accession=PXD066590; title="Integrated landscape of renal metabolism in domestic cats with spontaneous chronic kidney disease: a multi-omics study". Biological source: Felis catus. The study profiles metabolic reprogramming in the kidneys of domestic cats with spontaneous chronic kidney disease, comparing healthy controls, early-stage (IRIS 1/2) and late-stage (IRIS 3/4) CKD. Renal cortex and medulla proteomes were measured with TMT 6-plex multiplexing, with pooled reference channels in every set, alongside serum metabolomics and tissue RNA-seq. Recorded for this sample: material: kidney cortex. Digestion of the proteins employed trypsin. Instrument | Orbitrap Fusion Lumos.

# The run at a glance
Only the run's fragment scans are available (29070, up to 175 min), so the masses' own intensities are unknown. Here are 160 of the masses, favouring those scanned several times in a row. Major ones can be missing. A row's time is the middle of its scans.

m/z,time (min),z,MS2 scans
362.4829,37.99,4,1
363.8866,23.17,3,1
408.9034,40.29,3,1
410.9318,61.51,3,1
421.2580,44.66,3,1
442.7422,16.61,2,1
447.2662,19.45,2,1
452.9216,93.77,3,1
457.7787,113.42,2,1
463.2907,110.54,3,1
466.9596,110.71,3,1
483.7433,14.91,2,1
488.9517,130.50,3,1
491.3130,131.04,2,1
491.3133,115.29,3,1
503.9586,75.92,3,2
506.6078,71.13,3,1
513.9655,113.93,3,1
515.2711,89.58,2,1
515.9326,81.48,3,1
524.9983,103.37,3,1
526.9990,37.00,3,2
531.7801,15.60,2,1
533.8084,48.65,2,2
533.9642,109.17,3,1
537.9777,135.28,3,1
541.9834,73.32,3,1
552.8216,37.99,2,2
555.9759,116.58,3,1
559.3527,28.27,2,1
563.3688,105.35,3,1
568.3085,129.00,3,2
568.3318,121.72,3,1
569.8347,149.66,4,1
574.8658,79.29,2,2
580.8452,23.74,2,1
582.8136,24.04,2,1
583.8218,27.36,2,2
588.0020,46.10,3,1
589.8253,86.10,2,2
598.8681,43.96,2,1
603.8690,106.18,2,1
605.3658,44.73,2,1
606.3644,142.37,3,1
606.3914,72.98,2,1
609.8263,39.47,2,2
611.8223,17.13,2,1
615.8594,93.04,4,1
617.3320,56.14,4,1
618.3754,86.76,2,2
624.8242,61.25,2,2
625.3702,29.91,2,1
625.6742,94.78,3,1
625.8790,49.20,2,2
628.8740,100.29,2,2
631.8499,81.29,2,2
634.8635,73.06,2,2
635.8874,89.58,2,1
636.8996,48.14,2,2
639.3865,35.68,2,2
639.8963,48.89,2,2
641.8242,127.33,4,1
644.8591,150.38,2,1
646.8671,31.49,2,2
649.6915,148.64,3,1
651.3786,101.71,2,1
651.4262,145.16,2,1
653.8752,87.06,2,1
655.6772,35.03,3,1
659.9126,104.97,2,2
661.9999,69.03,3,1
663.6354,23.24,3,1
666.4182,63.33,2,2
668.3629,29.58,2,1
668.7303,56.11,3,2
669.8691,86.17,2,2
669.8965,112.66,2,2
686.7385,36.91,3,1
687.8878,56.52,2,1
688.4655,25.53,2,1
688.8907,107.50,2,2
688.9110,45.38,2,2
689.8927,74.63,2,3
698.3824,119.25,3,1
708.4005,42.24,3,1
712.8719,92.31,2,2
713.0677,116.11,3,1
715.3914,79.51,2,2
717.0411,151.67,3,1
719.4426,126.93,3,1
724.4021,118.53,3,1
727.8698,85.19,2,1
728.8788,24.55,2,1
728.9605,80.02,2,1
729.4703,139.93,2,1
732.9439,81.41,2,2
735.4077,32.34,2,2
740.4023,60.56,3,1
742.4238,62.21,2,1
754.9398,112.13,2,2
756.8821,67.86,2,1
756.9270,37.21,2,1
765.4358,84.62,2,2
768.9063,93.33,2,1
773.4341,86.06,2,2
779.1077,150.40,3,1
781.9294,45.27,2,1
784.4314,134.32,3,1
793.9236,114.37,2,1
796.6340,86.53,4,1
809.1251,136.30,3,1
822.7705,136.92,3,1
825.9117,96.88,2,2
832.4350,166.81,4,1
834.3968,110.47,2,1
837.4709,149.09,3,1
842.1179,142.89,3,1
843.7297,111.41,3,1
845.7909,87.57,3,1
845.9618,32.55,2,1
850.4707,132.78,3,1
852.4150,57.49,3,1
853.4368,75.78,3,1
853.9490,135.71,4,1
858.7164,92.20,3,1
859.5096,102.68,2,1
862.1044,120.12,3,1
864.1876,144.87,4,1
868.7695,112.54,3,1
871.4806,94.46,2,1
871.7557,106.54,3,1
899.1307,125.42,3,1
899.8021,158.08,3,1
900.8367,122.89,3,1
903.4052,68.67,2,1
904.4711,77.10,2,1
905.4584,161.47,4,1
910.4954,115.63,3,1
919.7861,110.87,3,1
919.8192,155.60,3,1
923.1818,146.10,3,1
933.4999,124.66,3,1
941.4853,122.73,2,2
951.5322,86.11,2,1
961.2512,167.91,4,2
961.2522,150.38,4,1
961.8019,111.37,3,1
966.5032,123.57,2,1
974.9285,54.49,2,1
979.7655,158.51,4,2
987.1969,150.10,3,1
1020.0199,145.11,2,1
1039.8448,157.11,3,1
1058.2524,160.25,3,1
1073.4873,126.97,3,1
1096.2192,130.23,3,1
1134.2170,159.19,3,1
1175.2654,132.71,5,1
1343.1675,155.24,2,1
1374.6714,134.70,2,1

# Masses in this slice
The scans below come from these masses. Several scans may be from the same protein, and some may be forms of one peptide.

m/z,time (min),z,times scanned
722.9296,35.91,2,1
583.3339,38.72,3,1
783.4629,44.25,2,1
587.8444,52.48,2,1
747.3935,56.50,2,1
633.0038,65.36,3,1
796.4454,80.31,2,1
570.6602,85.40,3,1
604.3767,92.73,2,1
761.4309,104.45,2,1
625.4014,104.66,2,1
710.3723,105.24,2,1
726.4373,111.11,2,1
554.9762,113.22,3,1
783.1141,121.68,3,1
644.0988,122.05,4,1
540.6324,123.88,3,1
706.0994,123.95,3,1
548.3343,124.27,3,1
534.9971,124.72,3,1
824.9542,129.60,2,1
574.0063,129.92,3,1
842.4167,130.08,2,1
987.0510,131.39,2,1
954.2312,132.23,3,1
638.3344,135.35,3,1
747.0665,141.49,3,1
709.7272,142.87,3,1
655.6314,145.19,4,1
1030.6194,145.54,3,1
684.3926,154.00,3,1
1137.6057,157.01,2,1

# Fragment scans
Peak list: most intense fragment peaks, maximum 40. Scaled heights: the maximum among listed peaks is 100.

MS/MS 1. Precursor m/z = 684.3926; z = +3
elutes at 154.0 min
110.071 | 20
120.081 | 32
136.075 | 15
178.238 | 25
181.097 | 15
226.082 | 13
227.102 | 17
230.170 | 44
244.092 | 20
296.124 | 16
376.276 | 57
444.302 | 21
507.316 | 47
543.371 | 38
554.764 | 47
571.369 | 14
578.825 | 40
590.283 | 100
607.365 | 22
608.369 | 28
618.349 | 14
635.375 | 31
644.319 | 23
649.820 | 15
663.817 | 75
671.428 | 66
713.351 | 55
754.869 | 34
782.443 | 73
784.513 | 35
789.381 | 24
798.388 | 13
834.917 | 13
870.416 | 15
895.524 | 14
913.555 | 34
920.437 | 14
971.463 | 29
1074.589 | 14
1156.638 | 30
Fragment annotation:
376.28	y1 +K(tmt)
507.32	y2 +M
635.38	y3 +Q
782.44	y4 +F
895.52	y5 +I
444.30	b2 +(tmt)-TI
543.37	b3 +V
671.43	b4 +Q
784.51	b5 +L
913.56	b6 +E
1156.64	b8 +NE
618.35	y3-NH3
120.08	Imm-F
230.17	cleaved tag
Match: (tmt)-TIVQLENEIFQMK(tmt)
ID confidence: 99%
Other possibilities: -

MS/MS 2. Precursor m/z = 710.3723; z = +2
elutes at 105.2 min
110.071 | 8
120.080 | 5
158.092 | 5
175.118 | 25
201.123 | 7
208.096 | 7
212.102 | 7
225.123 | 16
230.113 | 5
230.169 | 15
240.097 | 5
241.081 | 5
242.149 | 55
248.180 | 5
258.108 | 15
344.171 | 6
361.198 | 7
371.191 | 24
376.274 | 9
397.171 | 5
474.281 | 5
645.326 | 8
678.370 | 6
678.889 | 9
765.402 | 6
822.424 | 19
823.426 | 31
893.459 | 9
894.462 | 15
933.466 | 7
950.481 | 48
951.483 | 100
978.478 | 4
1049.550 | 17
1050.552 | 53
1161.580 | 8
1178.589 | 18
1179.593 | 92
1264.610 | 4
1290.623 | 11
Fragment annotation:
175.12	y1 +R
361.20	y2 +W
474.28	y3 +L
678.37	y5 +GF
765.40	y6 +S
822.42	y7 +G
893.46	y8 +A
950.48	y9 +G
1049.55	y10 +V
1178.59	y11 +E
242.15	b2 +IQ
371.19	b3 +E
158.09	y1-NH3
344.17	y2-NH3
225.12	b2-NH3
230.11	QE-CO internal
240.10	QE-H2O internal
258.11	QE internal
120.08	Imm-F
Match: IQEVGAGSGFLWR
ID confidence: 99%
Other possibilities: -

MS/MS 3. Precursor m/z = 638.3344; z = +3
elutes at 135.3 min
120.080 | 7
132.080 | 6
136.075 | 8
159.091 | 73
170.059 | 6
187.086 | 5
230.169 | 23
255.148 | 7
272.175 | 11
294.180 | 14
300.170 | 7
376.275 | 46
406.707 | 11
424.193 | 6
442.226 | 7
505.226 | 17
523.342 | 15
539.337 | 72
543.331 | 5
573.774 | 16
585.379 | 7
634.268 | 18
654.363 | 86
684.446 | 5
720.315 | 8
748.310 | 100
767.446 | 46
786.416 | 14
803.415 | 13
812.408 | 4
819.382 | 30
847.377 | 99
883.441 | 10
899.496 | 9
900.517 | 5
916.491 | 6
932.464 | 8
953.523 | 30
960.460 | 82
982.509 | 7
Fragment annotation:
376.28	y1 +K(tmt)
539.34	y2 +Y
654.36	y3 +D
767.45	y4 +L
953.52	y5 +W
505.23	b2 +(tmt)-C(cam)D
634.27	b3 +E
748.31	b4 +N
847.38	b5 +V
960.46	b6 +L
720.32	a4
819.38	a5
932.46	a6
272.18	LW-CO internal
300.17	LW internal
136.08	Imm-Y
159.09	Imm-W
230.17	cleaved tag
Match: (tmt)-C(cam)DENVLWLDYK(tmt)
ID confidence: 99%
Other possibilities: -

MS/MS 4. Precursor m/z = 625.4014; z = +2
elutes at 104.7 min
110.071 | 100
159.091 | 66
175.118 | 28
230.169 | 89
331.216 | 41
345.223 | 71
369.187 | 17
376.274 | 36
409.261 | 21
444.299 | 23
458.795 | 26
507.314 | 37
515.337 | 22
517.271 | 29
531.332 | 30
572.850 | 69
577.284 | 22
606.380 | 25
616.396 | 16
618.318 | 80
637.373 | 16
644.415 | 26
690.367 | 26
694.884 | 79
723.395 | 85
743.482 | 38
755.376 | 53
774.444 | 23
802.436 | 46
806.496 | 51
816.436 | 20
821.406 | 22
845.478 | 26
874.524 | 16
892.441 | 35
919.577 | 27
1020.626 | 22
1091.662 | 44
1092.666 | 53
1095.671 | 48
Fragment annotation:
376.27	y1 +K(tmt)
507.31	y2 +M
606.38	y3 +V
806.50	y5 +SL
919.58	y6 +I
331.22	b1 +(tmt)-T
444.30	b2 +I
531.33	b3 +S
644.42	b4 +L
743.48	b5 +V
874.52	b6 +M
616.40	precursor-H2O++
230.17	cleaved tag
Match: (tmt)-TISLVMK(tmt)
ID confidence: 99%
Other possibilities: -

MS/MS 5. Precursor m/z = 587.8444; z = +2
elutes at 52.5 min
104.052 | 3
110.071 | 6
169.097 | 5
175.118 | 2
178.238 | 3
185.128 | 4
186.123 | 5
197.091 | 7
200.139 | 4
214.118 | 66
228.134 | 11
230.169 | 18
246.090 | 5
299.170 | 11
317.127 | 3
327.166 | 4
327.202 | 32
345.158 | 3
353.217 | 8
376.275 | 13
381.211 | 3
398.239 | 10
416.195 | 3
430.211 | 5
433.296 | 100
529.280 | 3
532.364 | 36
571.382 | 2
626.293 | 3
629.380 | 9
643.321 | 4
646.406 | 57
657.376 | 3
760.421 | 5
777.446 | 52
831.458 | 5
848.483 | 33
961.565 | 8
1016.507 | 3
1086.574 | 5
Fragment annotation:
376.28	y1 +K(tmt)
433.30	y2 +G
532.36	y3 +V
646.41	y4 +N
777.45	y5 +M
848.48	y6 +A
961.57	y7 +L
214.12	b2 +VN
327.20	b3 +L
398.24	b4 +A
529.28	b5 +M
643.32	b6 +N
629.38	y4-NH3
760.42	y5-NH3
831.46	y6-NH3
197.09	b2-NH3
381.21	b4-NH3
626.29	b6-NH3
186.12	a2
185.13	LA internal
200.14	NL-CO internal
228.13	NL internal
246.09	MN internal
299.17	NLA internal
317.13	AMN internal
345.16	MNV internal
416.20	AMNV internal
430.21	NLAM internal
104.05	Imm-M
230.17	cleaved tag
Match: VNLAMNVGK(tmt)
ID confidence: 99%
Other possibilities: -

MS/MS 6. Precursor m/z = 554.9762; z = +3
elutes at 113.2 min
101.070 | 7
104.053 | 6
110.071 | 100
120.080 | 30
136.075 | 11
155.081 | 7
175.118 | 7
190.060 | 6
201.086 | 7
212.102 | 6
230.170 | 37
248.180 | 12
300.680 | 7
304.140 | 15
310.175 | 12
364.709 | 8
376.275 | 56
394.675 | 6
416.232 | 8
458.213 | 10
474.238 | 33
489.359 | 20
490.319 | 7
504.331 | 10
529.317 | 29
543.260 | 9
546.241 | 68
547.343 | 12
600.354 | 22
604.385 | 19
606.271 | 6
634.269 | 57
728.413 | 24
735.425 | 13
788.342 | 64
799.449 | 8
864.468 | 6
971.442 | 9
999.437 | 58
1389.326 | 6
Fragment annotation:
376.28	y1 +K(tmt)
489.36	y2 +L
604.39	y3 +D
735.43	y4 +M
864.47	y5 +E
416.23	b2 +(tmt)-DA
529.32	b3 +I
600.35	b4 +A
728.41	b5 +Q
799.45	b6 +A
101.07	Imm-Q
104.05	Imm-M
230.17	cleaved tag
Match: (tmt)-DAIAQAEMDLK(tmt)
ID confidence: 99%
Other possibilities: -

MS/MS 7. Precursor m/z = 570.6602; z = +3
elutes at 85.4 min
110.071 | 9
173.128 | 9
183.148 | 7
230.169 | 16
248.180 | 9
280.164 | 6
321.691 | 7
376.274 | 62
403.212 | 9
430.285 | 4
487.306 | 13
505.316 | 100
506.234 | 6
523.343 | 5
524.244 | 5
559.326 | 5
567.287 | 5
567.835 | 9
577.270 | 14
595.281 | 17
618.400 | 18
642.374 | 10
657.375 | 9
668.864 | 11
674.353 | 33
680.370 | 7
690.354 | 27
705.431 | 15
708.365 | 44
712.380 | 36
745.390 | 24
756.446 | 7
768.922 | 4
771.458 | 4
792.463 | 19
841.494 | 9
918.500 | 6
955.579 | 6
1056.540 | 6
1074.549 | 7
Fragment annotation:
376.27	y1 +K(tmt)
505.32	y2 +E
618.40	y3 +L
705.43	y4 +S
792.46	y5 +S
524.24	b5
595.28	b6 +A
708.37	b7 +L
403.21	b8++ +P
918.50	b9 +L
487.31	y2-H2O
506.23	b5-H2O
577.27	b6-H2O
690.35	b7-H2O
1074.55	b11-H2O
567.29	a6
680.37	a7
110.07	Imm-H
230.17	cleaved tag
Match: ESLGHALPLSSLEK(tmt)
ID confidence: 99%
Other possibilities: -

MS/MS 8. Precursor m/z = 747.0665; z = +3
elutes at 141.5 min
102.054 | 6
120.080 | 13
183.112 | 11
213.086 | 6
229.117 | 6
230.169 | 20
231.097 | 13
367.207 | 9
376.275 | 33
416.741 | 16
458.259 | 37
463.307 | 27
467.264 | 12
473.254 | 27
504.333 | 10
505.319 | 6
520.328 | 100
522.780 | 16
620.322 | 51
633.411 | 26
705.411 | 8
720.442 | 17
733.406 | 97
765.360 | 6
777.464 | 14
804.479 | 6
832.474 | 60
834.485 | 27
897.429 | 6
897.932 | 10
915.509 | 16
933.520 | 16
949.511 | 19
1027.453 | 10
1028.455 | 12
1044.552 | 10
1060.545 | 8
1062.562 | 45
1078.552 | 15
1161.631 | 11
Fragment annotation:
376.28	y1 +K(tmt)
463.31	y2 +S
520.33	y3 +G
633.41	y4 +L
720.44	y5 +S
777.46	y6 +G
834.49	y7 +G
949.51	y8 +N(deam)
1078.55	y9 +E
473.25	b3 +(tmt)-GAD
620.32	b4 +F
733.41	b5 +L
832.47	b6 +V
933.52	b7 +T
1062.56	b8 +E
1161.63	b9 +V
1060.55	y9-H2O
915.51	b7-H2O
1044.55	b8-H2O
705.41	a5
804.48	a6
213.09	TE-H2O internal
229.12	EV internal
231.10	TE internal
102.05	Imm-E
120.08	Imm-F
230.17	cleaved tag
Match: (tmt)-GADFLVTEVEN(deam)GGSLGSK(tmt)
ID confidence: 99%
Other possibilities: -

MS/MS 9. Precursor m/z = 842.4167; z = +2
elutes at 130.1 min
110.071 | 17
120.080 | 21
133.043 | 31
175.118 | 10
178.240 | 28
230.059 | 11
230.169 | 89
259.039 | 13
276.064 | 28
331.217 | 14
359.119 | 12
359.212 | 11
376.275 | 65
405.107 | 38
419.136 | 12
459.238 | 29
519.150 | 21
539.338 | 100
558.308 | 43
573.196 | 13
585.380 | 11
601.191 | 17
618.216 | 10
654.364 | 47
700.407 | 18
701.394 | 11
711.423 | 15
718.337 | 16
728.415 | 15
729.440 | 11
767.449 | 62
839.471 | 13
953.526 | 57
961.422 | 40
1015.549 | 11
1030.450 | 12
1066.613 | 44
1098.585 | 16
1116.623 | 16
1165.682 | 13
Compared with scan 3, the neutral mass is about 229.16 Da lighter. Recurring here: scan 3's y1, y2, y3, y4 and y5. Shifted by that mass: scan 3's b2 to 276.06, b3 to 405.11, b4 to 519.15, b5 to 618.22.
Fragment annotation:
376.28	y1 +K(tmt)
539.34	y2 +Y
654.36	y3 +D
767.45	y4 +L
953.53	y5 +W
1066.61	y6 +L
1165.68	y7 +V
276.06	b2 +C(cam)D
405.11	b3 +E
519.15	b4 +N
618.22	b5 +V
601.19	b5-NH3
133.04	a1
359.12	DEN internal
230.17	cleaved tag
Match: C(cam)DENVLWLDYK(tmt)
ID confidence: 99%
Other possibilities: -

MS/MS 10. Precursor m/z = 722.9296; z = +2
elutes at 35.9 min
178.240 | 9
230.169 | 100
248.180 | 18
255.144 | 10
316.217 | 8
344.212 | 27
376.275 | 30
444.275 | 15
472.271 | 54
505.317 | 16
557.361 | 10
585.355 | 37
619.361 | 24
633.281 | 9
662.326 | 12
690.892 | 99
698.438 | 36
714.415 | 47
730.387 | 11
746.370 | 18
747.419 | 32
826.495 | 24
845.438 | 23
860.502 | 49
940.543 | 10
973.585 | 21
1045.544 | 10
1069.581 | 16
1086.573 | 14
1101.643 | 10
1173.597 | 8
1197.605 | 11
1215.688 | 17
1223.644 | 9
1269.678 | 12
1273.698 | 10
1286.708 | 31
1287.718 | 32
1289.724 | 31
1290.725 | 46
Fragment annotation:
376.28	y1 +K(tmt)
505.32	y2 +E
619.36	y3 +N
747.42	y4 +Q
860.50	y5 +L
973.59	y6 +I
1101.64	y7 +Q
344.21	b1 +(tmt)-N
472.27	b2 +Q
585.36	b3 +I
698.44	b4 +L
826.50	b5 +Q
940.54	b6 +N
1069.58	b7 +E
730.39	y4-NH3
316.22	a1
444.28	a2
557.36	a3
714.42	precursor-NH3++
230.17	cleaved tag
Match: (tmt)-NQILQNEK(tmt)
ID confidence: 99%
Other possibilities: -

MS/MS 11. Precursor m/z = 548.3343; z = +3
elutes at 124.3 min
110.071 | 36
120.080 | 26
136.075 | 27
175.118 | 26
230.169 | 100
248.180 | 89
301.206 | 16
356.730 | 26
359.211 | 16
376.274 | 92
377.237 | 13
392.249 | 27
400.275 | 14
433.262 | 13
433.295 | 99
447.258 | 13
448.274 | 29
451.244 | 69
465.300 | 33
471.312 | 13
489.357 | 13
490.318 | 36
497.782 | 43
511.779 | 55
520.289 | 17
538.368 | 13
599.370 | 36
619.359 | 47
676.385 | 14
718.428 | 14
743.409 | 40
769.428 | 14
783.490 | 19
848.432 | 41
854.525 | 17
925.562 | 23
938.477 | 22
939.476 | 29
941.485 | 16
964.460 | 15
Fragment annotation:
376.27	y1 +K(tmt)
490.32	y2 +N
619.36	y3 +E
718.43	y4 +V
471.31	b2 +(tmt)-LQ
599.37	b3 +Q
783.49	b5 +IA
854.53	b6 +A
925.56	b7 +A
230.17	cleaved tag
Match: (tmt)-LQQIAAAVENK(tmt)
ID confidence: 99%
Other possibilities: -

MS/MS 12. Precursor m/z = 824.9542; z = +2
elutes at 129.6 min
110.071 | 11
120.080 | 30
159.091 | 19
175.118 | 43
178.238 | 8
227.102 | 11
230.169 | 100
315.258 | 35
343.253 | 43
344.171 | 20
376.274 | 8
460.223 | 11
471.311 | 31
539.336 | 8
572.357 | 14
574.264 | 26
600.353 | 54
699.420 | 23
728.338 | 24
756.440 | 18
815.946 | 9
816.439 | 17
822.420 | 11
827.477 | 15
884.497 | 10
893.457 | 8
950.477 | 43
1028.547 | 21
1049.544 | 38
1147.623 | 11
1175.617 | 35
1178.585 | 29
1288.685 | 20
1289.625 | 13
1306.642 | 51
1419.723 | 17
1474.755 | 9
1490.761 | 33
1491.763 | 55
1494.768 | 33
Compared with scan 2, the neutral mass is about 229.16 Da heavier. The peaks in common include scan 2's y1, y7, y8, y9, y10 and y11. Moved by the same mass: scan 2's b2 to 471.31, b3 to 600.35.
Fragment annotation:
175.12	y1 +R
822.42	y7
893.46	y8 +A
950.48	y9 +G
1049.54	y10 +V
1178.59	y11 +E
1306.64	y12 +Q
343.25	b1 +(tmt)-I
471.31	b2 +Q
600.35	b3 +E
699.42	b4 +V
756.44	b5 +G
827.48	b6 +A
884.50	b7 +G
1028.55	b9 +SG
1175.62	b10 +F
344.17	y2-NH3
1289.63	y12-NH3
315.26	a1
572.36	a3
1147.62	a10
815.95	precursor-H2O++
816.44	precursor-NH3++
120.08	Imm-F
159.09	Imm-W
230.17	cleaved tag
Match: (tmt)-IQEVGAGSGFLWR
ID confidence: 99%
Other possibilities: -

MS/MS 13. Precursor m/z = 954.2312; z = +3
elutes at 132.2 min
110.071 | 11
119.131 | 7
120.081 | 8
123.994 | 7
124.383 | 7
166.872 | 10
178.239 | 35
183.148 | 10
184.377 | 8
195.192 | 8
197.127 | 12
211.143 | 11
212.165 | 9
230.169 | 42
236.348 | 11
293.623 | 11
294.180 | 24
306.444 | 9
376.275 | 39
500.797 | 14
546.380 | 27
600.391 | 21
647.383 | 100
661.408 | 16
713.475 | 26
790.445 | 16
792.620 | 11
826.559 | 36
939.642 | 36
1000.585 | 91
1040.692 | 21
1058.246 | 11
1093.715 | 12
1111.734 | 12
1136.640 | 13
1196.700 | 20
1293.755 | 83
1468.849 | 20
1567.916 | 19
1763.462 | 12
Fragment annotation:
376.28	y1 +K(tmt)
546.38	y3 +AV
661.41	y4 +D
790.45	y5 +E
1000.59	y7 +PI
500.80	y7++
1196.70	y9 +PV
1293.76	y10 +P
647.38	y10++
600.39	b3 +LK(tmt)E
713.48	b4 +I
826.56	b5 +I
939.64	b6 +I
1040.69	b7 +T
1111.73	b8 +A
1468.85	b12
1567.92	b13 +V
1093.72	b8-H2O
183.15	PI-CO internal
197.13	VP internal
211.14	PI internal
294.18	VPP internal
230.17	cleaved tag
Match: LK(tmt)EIIITAGGENVPPVPIEDAVK(tmt)
ID confidence: 99%
Other possibilities: -

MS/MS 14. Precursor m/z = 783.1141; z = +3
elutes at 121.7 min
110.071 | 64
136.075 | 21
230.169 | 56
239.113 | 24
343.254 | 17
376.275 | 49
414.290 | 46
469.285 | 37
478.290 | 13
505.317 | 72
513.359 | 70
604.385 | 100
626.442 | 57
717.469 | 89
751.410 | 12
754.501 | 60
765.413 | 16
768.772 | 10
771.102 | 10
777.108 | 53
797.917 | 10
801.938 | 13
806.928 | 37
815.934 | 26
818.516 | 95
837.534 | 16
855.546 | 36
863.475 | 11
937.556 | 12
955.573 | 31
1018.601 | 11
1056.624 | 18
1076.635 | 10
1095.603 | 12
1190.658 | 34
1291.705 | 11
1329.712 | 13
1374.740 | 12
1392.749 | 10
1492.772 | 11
Fragment annotation:
376.28	y1 +K(tmt)
505.32	y2 +E
604.39	y3 +V
717.47	y4 +L
818.52	y5 +T
955.57	y6 +H
478.29	y6++
1056.62	y7 +T
1329.71	y10 +GDT
1492.77	y11 +Y
343.25	b1 +(tmt)-L
414.29	b2 +A
513.36	b3 +V
626.44	b4 +L
754.50	b5 +Q
855.55	b6 +T
1018.60	b7 +Y
1190.66	b9 +GD
1291.71	b10 +T
1392.75	b11 +T
765.41	b12++ +H
815.93	b13++ +T
937.56	y6-H2O
469.29	y6-H2O++
837.53	b6-H2O
1374.74	b11-H2O
806.93	b13-H2O++
863.48	b14-H2O++
777.11	precursor-H2O+++
239.11	TH internal
110.07	Imm-H
136.08	Imm-Y
230.17	cleaved tag
Match: (tmt)-LAVLQTYGDTTHTLVEK(tmt)
ID confidence: 99%
Other possibilities: -

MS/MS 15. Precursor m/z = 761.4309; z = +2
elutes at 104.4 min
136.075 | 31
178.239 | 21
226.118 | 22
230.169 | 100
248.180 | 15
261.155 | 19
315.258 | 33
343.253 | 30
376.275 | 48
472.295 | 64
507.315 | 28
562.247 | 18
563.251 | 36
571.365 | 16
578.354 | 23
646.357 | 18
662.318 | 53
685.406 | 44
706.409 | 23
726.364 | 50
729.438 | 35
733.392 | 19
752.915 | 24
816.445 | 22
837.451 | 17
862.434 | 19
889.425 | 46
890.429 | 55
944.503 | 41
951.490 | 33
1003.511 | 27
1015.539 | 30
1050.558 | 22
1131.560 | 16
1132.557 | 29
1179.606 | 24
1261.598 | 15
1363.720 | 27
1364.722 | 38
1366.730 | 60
Fragment annotation:
376.28	y1 +K(tmt)
507.32	y2 +M
578.35	y3 +A
706.41	y4 +Q
837.45	y5 +M
951.49	y6 +N
1050.56	y7 +V
1179.61	y8 +E
343.25	b1 +(tmt)-L
472.30	b2 +E
571.37	b3 +V
685.41	b4 +N
816.45	b5 +M
944.50	b6 +Q
1015.54	b7 +A
315.26	a1
752.92	precursor-NH3++
230.17	cleaved tag
Match: (tmt)-LEVNMQAMK(tmt)
ID confidence: 99%
Other possibilities: -

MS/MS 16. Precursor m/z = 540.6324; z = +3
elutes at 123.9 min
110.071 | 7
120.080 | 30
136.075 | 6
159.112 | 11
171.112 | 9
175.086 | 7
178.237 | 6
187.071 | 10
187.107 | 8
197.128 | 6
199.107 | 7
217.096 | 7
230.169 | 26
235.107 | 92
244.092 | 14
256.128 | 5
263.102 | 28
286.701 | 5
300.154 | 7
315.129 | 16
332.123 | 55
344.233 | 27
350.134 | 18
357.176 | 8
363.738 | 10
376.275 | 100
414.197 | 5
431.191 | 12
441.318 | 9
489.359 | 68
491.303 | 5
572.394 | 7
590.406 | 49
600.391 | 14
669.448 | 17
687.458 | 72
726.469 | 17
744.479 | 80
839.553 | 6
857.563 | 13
Fragment annotation:
376.28	y1 +K(tmt)
489.36	y2 +L
590.41	y3 +T
687.46	y4 +P
344.23	y4++
744.48	y5 +G
857.56	y6 +L
263.10	b2 +DF
350.13	b3 +S
572.39	y3-H2O
286.70	y3-H2O++
669.45	y4-H2O
726.47	y5-H2O
363.74	y5-H2O++
839.55	y6-H2O
332.12	b3-H2O
431.19	b4-H2O
235.11	a2
159.11	SV-CO internal
171.11	VA internal
187.07	GE internal
187.11	SV internal
199.11	PT internal
244.09	GGE internal
256.13	GPT internal
300.15	GEL internal
315.13	AGGE internal
357.18	GGEL internal
120.08	Imm-F
230.17	cleaved tag
Match: DFSVAGGELGPTLK(tmt)
ID confidence: 99%
Other possibilities: -

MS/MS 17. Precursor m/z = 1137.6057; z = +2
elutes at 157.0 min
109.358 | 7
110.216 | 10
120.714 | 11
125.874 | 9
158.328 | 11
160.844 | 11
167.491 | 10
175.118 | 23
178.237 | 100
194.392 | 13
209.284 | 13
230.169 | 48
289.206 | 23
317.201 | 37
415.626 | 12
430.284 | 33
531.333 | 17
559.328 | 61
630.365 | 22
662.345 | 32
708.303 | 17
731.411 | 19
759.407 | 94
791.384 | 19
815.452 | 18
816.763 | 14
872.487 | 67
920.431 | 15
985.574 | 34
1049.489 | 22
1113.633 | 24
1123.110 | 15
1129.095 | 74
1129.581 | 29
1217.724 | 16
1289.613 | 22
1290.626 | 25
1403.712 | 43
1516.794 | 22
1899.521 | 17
Fragment annotation:
175.12	y1 +R
662.35	y6
791.38	y7 +E
920.43	y8 +E
317.20	b1 +(tmt)-S
430.28	b2 +L
559.33	b3 +E
630.37	b4 +A
759.41	b5 +E
872.49	b6 +I
985.57	b7 +L
1113.63	b8 +Q
289.21	a1
531.33	a3
731.41	a5
1129.10	precursor-NH3++
230.17	cleaved tag
Match: (tmt)-SLEAEILQLQEELASSER
ID confidence: 99%
Other possibilities: -

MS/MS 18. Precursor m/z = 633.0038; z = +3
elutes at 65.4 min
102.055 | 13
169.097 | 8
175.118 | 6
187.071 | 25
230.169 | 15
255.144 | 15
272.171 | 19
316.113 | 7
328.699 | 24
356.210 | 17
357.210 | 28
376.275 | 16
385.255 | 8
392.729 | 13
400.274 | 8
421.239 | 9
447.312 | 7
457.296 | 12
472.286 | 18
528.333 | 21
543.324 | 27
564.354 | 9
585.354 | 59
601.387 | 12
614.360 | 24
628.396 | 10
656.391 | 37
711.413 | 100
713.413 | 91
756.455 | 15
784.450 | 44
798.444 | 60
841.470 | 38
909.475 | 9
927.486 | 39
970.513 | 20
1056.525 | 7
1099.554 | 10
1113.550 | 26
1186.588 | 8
Fragment annotation:
175.12	y1 +R
272.17	y2 +P
385.26	y3 +L
472.29	y4 +S
543.32	y5 +A
614.36	y6 +A
711.41	y7 +P
356.21	y7++
798.44	y8 +S
927.49	y9 +E
1056.53	y10 +E
1113.55	y11 +G
400.27	b2 +(tmt)-GL
457.30	b3 +G
528.33	b4 +A
585.35	b5 +G
656.39	b6 +A
713.41	b7 +G
784.45	b8 +A
841.47	b9 +G
970.51	b10 +E
1099.55	b11 +E
1186.59	b12 +S
255.14	y2-NH3
909.48	y9-H2O
628.40	a6
756.46	a8
169.10	PA internal
187.07	GE internal
316.11	GEE internal
102.06	Imm-E
230.17	cleaved tag
Match: (tmt)-GLGAGAGAGEESPAASLPR
ID confidence: 99%
Other possibilities: -

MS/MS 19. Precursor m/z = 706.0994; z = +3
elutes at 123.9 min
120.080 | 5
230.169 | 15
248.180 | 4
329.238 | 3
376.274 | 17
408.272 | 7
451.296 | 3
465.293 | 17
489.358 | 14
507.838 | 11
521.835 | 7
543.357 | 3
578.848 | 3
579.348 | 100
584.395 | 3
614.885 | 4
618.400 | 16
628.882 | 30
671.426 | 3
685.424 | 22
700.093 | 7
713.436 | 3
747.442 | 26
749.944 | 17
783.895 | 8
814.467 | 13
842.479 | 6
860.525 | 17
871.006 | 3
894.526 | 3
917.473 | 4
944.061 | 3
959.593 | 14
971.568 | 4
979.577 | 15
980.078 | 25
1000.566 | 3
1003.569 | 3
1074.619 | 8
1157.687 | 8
Fragment annotation:
376.27	y1 +K(tmt)
489.36	y2 +L
618.40	y3 +E
747.44	y4 +E
860.53	y5 +L
959.59	y6 +V
1074.62	y7 +D
894.53	y11++
329.24	b1 +(tmt)-V
408.27	b3++ +K(tmt)E
465.29	b4++ +N
521.84	b5++ +I
1157.69	b6 +D
579.35	b6++
628.88	b7++ +V
685.42	b8++ +L
749.94	b9++ +E
814.47	b10++ +E
871.01	b11++ +L
700.09	precursor-H2O+++
230.17	cleaved tag
Match: (tmt)-VK(tmt)ENIDVLEELK(tmt)
ID confidence: 99%
Other possibilities: -

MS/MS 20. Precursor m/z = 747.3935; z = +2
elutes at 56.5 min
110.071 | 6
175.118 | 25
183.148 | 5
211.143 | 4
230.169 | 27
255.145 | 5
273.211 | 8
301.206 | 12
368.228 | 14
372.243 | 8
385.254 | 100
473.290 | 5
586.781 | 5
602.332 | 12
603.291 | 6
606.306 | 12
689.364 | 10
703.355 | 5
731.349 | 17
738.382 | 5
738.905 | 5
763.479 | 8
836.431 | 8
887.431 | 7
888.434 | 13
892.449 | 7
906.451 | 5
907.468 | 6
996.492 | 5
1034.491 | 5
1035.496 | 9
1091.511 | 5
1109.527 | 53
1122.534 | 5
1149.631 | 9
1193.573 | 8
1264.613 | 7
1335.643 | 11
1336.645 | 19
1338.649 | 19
Fragment annotation:
175.12	y1 +R
385.25	y3 +PI
892.45	y8
1122.53	y10 +TE
1193.57	y11 +A
301.21	b1 +(tmt)-A
372.24	b2 +A
473.29	b3 +T
602.33	b4 +E
689.36	b5 +S
836.43	b6 +F
907.47	b7 +A
1109.53	b9 +SD
368.23	y3-NH3
1091.51	b9-H2O
273.21	a1
738.38	precursor-H2O++
183.15	PI-CO internal
211.14	PI internal
230.17	cleaved tag
Match: (tmt)-AATESFASDPIR
ID confidence: 99%
Other possibilities: -
Probable co-eluting peptide: (tmt)-DSGNQPPALLPR [z=2] - b4 603.29, b5 731.35, y7 763.48, b8 996.49, y11 1149.63

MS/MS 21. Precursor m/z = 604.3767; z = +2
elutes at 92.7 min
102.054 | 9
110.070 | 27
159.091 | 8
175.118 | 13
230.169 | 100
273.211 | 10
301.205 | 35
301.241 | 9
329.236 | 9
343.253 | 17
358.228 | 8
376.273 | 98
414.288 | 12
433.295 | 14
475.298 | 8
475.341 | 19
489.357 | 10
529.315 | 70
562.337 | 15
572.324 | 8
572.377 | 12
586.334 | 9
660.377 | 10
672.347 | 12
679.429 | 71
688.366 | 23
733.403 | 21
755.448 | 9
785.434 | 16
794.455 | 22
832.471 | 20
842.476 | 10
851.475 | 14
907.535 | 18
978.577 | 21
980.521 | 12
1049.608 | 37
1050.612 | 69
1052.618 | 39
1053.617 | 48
Fragment annotation:
376.27	y1 +K(tmt)
475.34	y2 +V
794.46	y5 +GFD
907.54	y6 +L
301.21	b1 +(tmt)-A
414.29	b2 +L
733.40	b5 +GFD
832.47	b6 +V
273.21	a1
230.17	cleaved tag
Match: (tmt)-ALGFDVK(tmt)
ID confidence: 40%
Other possibilities: another sequence or form, probability 60%

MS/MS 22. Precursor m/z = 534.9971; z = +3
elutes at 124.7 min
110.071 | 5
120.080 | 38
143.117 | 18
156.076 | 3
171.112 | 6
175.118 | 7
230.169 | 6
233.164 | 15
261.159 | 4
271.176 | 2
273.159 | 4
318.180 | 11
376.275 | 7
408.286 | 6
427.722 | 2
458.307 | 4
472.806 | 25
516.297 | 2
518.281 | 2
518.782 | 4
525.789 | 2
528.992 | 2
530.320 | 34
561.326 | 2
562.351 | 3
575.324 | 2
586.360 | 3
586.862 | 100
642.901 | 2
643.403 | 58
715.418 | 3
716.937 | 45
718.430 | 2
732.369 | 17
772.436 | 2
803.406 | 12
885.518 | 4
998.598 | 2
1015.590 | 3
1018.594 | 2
Fragment annotation:
175.12	y1 +R
458.31	y4 +GIL
408.29	y5++ +K(tmt)
472.81	y6++ +E
530.32	y7++ +D
586.86	y8++ +I
643.40	y9++ +I
716.94	y10++ +F
171.11	b2 +GL
318.18	b3 +F
271.18	y2-NH3
143.12	a2
528.99	precursor-H2O+++
233.16	LF-CO internal
261.16	LF internal
715.42	IDEK(tmt) internal
120.08	Imm-F
230.17	cleaved tag
Match: GLFIIDEK(tmt)GILR
ID confidence: 99%
Other possibilities: -

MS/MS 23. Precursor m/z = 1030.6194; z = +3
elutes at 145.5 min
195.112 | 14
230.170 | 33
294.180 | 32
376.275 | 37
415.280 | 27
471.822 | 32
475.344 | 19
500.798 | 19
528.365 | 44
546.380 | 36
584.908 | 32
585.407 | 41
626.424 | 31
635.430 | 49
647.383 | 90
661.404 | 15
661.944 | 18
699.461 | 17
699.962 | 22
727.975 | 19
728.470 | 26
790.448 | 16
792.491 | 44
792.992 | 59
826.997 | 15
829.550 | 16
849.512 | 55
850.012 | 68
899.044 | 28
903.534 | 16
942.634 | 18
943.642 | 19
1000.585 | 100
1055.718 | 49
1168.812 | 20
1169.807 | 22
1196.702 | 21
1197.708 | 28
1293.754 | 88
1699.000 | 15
Compared with scan 13, the neutral mass is about 229.16 Da heavier. The peaks in common include that scan's y3, y4, y5, y7, y7++, y9, y10 and y10++. Moved by the same mass: that scan's b3 to 829.55, b4 to 942.63, b5 to 1055.72, b6 to 1168.81.
Fragment annotation:
376.28	y1 +K(tmt)
475.34	y2 +V
546.38	y3 +A
661.40	y4 +D
790.45	y5 +E
903.53	y6 +I
1000.59	y7 +P
500.80	y7++
1196.70	y9 +PV
1293.75	y10 +P
647.38	y10++
829.55	b3 +(tmt)-LK(tmt)E
415.28	b3++
942.63	b4 +I
471.82	b4++
1055.72	b5 +I
528.37	b5++
1168.81	b6 +I
584.91	b6++
635.43	b7++ +T
699.46	b9++ +AG
727.98	b10++ +G
792.49	b11++ +E
849.51	b12++ +N
899.04	b13++ +V
626.42	b7-H2O++
661.94	b8-H2O++
195.11	PP internal
294.18	VPP internal
230.17	cleaved tag
585.41	b6++ iso1
699.96	b9++ iso1
728.47	b10++ iso1
792.99	b11++ iso1
850.01	b12++ iso1
943.64	b4 iso1
1169.81	b6 iso1
1197.71	y9 iso1
Match: (tmt)-LK(tmt)EIIITAGGENVPPVPIEDAVK(tmt)
ID confidence: 99%
Other possibilities: -

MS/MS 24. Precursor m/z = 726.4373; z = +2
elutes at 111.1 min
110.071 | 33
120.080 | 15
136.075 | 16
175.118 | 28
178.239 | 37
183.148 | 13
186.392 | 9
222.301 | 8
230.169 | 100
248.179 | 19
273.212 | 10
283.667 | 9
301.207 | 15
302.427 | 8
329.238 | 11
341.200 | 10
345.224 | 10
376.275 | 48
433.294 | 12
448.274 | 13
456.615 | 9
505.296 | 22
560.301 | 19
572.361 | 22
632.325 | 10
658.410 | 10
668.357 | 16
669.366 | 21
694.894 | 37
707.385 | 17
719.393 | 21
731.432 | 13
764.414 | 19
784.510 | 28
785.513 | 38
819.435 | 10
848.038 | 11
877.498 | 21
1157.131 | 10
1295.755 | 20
Fragment annotation:
376.28	y1 +K(tmt)
784.51	y5
301.21	b1 +(tmt)-A
448.27	b2 +F
505.30	b3 +G
668.36	b4 +Y
273.21	a1
120.08	Imm-F
136.08	Imm-Y
230.17	cleaved tag
Match: (tmt)-AFGYPPLTK(tmt)
ID confidence: 98%
Other possibilities: -

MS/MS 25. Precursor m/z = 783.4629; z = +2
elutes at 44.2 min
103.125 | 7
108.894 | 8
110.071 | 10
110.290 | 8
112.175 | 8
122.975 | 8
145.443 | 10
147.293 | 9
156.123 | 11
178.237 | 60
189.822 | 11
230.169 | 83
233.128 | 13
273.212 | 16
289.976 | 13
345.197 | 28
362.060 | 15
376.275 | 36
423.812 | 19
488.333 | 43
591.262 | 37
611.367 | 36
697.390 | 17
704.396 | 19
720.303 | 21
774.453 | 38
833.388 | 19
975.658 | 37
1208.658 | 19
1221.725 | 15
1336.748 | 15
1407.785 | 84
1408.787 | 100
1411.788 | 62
Fragment annotation:
376.28	y1 +K(tmt)
975.66	y4 +ELK(tmt)
488.33	y4++
1221.73	y6 +MD
611.37	y6++
345.20	b1 +(tmt)-D
591.26	b3 +MD
720.30	b4 +E
833.39	b5 +L
774.45	precursor-H2O++
230.17	cleaved tag
Match: (tmt)-DMDELK(tmt)K(tmt)
ID confidence: 98%
Other possibilities: -

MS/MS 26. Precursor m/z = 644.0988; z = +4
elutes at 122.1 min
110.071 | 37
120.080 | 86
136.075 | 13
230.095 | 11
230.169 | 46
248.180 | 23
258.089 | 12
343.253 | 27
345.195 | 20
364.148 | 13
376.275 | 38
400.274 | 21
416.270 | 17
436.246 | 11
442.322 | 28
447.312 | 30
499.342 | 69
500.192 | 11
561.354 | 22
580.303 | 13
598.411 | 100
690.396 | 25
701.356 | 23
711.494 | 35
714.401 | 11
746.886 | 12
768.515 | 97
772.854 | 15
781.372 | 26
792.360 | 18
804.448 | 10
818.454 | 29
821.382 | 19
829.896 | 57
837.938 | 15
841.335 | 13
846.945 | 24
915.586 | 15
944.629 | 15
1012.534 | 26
Fragment annotation:
376.28	y1 +K(tmt)
447.31	y2 +A
561.35	y3 +N
690.40	y4 +E
818.45	y5 +Q
1012.53	y7 +GH
580.30	y8++ +F
701.36	y10++ +NQ
781.37	y11++ +C(cam)
829.90	y12++ +P
400.27	b2 +(tmt)-GL
499.34	b3 +V
598.41	b4 +V
711.49	b5 +L
768.52	b6 +G
915.59	b7 +F
772.85	y11-NH3++
821.38	y12-NH3++
230.10	PC(cam)-CO internal
258.09	PC(cam) internal
500.19	PC(cam)NQ internal
110.07	Imm-H
120.08	Imm-F
230.17	cleaved tag
Match: (tmt)-GLVVLGFPC(cam)NQFGHQENAK(tmt)
ID confidence: 99%
Other possibilities: -

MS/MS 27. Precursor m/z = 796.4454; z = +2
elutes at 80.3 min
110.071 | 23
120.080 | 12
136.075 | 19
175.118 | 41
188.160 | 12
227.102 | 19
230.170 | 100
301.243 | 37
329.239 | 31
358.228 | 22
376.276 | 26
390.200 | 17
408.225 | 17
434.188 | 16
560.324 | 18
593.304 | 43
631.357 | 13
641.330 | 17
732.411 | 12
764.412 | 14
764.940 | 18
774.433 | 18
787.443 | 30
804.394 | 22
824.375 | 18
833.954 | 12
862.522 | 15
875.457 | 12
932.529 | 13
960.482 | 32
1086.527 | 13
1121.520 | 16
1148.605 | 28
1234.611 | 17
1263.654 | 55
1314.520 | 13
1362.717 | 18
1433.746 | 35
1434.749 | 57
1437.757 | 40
Fragment annotation:
175.12	y1 +R
1263.65	y13
329.24	b1 +(tmt)-V
560.32	b4 +GSS
631.36	b5 +A
732.41	b6 +T
932.53	b8 +TV
1148.61	b10 +SE
301.24	a1
787.44	precursor-H2O++
230.17	cleaved tag
Match: (tmt)-VGSSATTVSEIVGR
ID confidence: 99%
Other possibilities: -

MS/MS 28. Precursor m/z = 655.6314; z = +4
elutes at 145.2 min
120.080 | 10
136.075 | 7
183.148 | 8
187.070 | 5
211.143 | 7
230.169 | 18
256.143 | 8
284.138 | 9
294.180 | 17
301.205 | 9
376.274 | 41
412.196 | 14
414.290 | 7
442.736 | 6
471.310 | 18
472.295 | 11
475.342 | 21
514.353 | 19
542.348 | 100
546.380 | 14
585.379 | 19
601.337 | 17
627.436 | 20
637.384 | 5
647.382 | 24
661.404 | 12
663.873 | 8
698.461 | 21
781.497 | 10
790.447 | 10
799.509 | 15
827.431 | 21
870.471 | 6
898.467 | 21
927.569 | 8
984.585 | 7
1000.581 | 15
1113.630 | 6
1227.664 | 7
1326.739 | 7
Compared with scan 13, the neutral mass is about 241.18 Da lighter. Recurring here: scan 13's y1, y3, y4, y5, y7 and y10++. Moved by the same mass: scan 13's b4 to 472.30 (b2 here), b5 to 585.38 (b3 here), b6 to 698.46 (b4 here), b7 to 799.51 (b5 here), b12 to 1227.66 (b10 here).
Fragment annotation:
376.27	y1 +K(tmt)
475.34	y2 +V
546.38	y3 +A
661.40	y4 +D
790.45	y5 +E
1000.58	y7 +PI
647.38	y10++ +PPV
472.30	b2 +(tmt)-EI
585.38	b3 +I
698.46	b4 +I
799.51	b5 +T
927.57	b7 +AG
984.59	b8 +G
1113.63	b9 +E
1227.66	b10 +N
1326.74	b11 +V
781.50	b5-H2O
183.15	PI-CO internal
187.07	GE internal
211.14	PI internal
294.18	VPP internal
230.17	cleaved tag
Match: (tmt)-EIIITAGGENVPPVPIEDAVK(tmt)
ID confidence: 99%
Other possibilities: -

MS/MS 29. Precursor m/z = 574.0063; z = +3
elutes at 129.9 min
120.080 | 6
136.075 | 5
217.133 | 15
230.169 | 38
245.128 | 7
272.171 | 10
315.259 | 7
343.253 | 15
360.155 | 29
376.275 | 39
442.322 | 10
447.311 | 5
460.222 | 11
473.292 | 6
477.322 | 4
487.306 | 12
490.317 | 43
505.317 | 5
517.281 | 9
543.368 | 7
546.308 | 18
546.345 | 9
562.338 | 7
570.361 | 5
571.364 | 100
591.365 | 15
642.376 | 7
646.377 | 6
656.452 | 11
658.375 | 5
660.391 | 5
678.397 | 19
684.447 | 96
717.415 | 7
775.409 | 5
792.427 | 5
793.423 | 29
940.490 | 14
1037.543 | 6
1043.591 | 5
Fragment annotation:
376.28	y1 +K(tmt)
490.32	y2 +N
591.37	y3 +T
678.40	y4 +S
343.25	b1 +(tmt)-I
442.32	b2 +V
571.36	b3 +E
684.45	b4 +I
473.29	y2-NH3
660.39	y4-H2O
775.41	y5-NH3
315.26	a1
543.37	a3
656.45	a4
217.13	PF-CO internal
245.13	PF internal
120.08	Imm-F
230.17	cleaved tag
Match: (tmt)-IVEIPFNSTNK(tmt)
ID confidence: 99%
Other possibilities: -

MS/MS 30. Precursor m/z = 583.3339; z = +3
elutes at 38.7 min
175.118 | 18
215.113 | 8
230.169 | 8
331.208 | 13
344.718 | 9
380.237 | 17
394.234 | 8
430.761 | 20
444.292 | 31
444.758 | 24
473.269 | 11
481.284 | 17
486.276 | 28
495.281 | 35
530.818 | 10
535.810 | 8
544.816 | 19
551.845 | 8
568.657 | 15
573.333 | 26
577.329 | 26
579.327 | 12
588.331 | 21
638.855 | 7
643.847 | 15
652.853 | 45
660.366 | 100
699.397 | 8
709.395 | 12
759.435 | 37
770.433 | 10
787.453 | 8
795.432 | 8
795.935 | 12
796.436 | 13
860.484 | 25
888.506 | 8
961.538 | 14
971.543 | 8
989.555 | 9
Fragment annotation:
175.12	y1 +R
331.21	y3 +VG
444.29	y4 +I
573.33	y5 +E
660.37	y6 +S
759.44	y7 +V
860.48	y8 +T
961.54	y9 +T
394.23	b6++
888.51	b7 +T
444.76	b7++
989.56	b8 +T
495.28	b8++
544.82	b9++ +V
588.33	b10++ +S
652.85	b11++ +E
709.40	b12++ +I
215.11	y2-NH3
699.40	b5-NH3
770.43	b6-NH3
971.54	b8-H2O
486.28	b8-H2O++
535.81	b9-H2O++
579.33	b10-H2O++
643.85	b11-H2O++
577.33	precursor-H2O+++
230.17	cleaved tag
Match: (tmt)-RVGSSATTVSEIVGR
ID confidence: 99%
Other possibilities: -

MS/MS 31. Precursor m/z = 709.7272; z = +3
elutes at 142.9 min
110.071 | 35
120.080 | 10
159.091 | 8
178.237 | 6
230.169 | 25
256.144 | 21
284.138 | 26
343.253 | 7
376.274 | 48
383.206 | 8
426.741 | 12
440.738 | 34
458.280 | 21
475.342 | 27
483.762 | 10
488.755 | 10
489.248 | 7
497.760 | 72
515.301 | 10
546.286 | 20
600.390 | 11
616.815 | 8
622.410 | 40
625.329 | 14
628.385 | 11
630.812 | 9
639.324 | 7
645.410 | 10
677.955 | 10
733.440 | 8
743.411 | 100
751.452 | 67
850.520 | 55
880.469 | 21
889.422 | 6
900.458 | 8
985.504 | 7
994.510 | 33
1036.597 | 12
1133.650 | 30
Fragment annotation:
376.27	y1 +K(tmt)
475.34	y2 +V
622.41	y3 +F
751.45	y4 +E
850.52	y5 +V
1036.60	y6 +W
1133.65	y7 +P
343.25	b1 +(tmt)-L
458.28	b2 +D
515.30	b3 +G
628.39	b4 +I
743.41	b5 +D
880.47	b6 +H
440.74	b6++
994.51	b7 +N
497.76	b7++
546.29	b8++ +P
639.32	b9++ +W
733.44	y4-H2O
488.76	b7-H2O++
489.25	b7-NH3++
630.81	b9-NH3++
600.39	a4
256.14	PW-CO internal
284.14	PW internal
383.21	PWV internal
110.07	Imm-H
120.08	Imm-F
159.09	Imm-W
230.17	cleaved tag
Match: (tmt)-LDGIDHNPWVEFVK(tmt)
ID confidence: 99%
Other possibilities: -

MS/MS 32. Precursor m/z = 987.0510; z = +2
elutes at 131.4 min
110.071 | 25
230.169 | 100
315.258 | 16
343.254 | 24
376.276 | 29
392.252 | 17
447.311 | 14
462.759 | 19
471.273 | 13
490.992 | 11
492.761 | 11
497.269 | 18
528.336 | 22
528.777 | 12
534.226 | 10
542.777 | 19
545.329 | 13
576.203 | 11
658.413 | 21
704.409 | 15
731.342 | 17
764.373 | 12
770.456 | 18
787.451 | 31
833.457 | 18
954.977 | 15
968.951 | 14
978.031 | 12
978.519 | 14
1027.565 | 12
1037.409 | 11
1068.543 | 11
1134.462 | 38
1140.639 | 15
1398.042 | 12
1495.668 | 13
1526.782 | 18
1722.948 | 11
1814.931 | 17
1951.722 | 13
Fragment annotation:
376.28	y1 +K(tmt)
447.31	y2 +A
704.41	y4 +QE
833.46	y5 +E
343.25	b1 +(tmt)-I
528.34	b3 +GQ
770.46	b5 +LE
1027.57	b7 +EQ
1140.64	b8 +L
1526.78	b11 +EQE
315.26	a1
978.03	precursor-H2O++
978.52	precursor-NH3++
230.17	cleaved tag
Match: (tmt)-IGQLEEQLEQEAK(tmt)
ID confidence: 99%
Other possibilities: -

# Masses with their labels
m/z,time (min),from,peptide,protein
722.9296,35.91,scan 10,(tmt)-NQILQNEK(tmt),MYH10
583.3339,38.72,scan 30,(tmt)-RVGSSATTVSEIVGR,ACSBG1
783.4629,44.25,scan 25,(tmt)-DMDELK(tmt)K(tmt),ATP1A1
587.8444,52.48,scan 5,VNLAMNVGK(tmt),PKM
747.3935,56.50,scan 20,(tmt)-AATESFASDPIR,PKM
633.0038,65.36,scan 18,(tmt)-GLGAGAGAGEESPAASLPR,PGRMC2
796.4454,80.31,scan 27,(tmt)-VGSSATTVSEIVGR,ACSBG1
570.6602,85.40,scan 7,ESLGHALPLSSLEK(tmt),ACSBG1
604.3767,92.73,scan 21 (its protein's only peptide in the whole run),(tmt)-ALGFDVK(tmt) (only a guess),"CETN3, if the peptide is right (rests on one peptide)"
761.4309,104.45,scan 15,(tmt)-LEVNMQAMK(tmt),MYH10
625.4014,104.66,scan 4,(tmt)-TISLVMK(tmt),CBLIF
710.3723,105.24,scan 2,IQEVGAGSGFLWR,ACSBG1
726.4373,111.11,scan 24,(tmt)-AFGYPPLTK(tmt),KYAT1
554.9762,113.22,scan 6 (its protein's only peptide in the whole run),(tmt)-DAIAQAEMDLK(tmt),MCU (rests on one peptide)
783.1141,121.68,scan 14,(tmt)-LAVLQTYGDTTHTLVEK(tmt),HPD
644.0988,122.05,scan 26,(tmt)-GLVVLGFPC(cam)NQFGHQENAK(tmt),GPX1
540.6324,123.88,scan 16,DFSVAGGELGPTLK(tmt),ACSBG1
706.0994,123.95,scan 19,(tmt)-VK(tmt)ENIDVLEELK(tmt),HPD
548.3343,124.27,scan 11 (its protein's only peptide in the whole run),(tmt)-LQQIAAAVENK(tmt),PLXNB1 (rests on one peptide)
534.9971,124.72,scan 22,GLFIIDEK(tmt)GILR,PRDX1
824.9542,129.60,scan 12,(tmt)-IQEVGAGSGFLWR,ACSBG1
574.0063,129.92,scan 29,(tmt)-IVEIPFNSTNK(tmt),ATP1A1
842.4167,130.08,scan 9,C(cam)DENVLWLDYK(tmt),PKM
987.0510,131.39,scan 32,(tmt)-IGQLEEQLEQEAK(tmt),MYH10
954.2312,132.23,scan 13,LK(tmt)EIIITAGGENVPPVPIEDAVK(tmt),ACSBG1
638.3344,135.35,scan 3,(tmt)-C(cam)DENVLWLDYK(tmt),PKM
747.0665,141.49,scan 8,(tmt)-GADFLVTEVEN(deam)GGSLGSK(tmt),PKM
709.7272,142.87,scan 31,(tmt)-LDGIDHNPWVEFVK(tmt),KYAT1
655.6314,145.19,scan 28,(tmt)-EIIITAGGENVPPVPIEDAVK(tmt),ACSBG1
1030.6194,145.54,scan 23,(tmt)-LK(tmt)EIIITAGGENVPPVPIEDAVK(tmt),ACSBG1
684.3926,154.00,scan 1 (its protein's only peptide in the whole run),(tmt)-TIVQLENEIFQMK(tmt),BCAS2 (rests on one peptide)
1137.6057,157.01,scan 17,(tmt)-SLEAEILQLQEELASSER,MYH10

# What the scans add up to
- Scans 2, 7, 12, 13, 16, 23, 27, 28 and 30: 7 peptides of Long-chain-fatty-acid--CoA ligase ACSBG1 (ACSBG1, A0ABI7Z3X1). These scans cover residues 123-136, 454-466, 634-656, 706-720 and 756-769 of its 792 residues.
- Scans 3, 5, 8, 9 and 20: 4 peptides of Pyruvate kinase PKM (PKM, P11979). These scans cover residues 93-104, 152-162, 189-206 and 490-498 of its 531 residues.
- Scans 10, 15, 17 and 32: 4 peptides of Myosin heavy chain 10 (MYH10, A0ABI7Z1Y0). These scans cover residues 959-966, 1586-1594, 1705-1722 and 1844-1856 of its 2026 residues.
- Scans 14 and 19: 2 peptides of 4-hydroxyphenylpyruvate dioxygenase (HPD, A0ABI7Z1G3). These scans cover residues 133-149 and 310-321 of its 393 residues.
- Scans 24 and 31: 2 peptides of Aminotransferase class I/classII large domain-containing protein (KYAT1, A0ABI8AII4). These scans cover residues 44-57 and 100-108 of its 459 residues.
- Scans 25 and 29: 2 peptides of Sodium/potassium-transporting ATPase subunit alpha (ATP1A1, A0ABI8A2Q4). These scans cover residues 61-67 and 507-517 of its 1075 residues.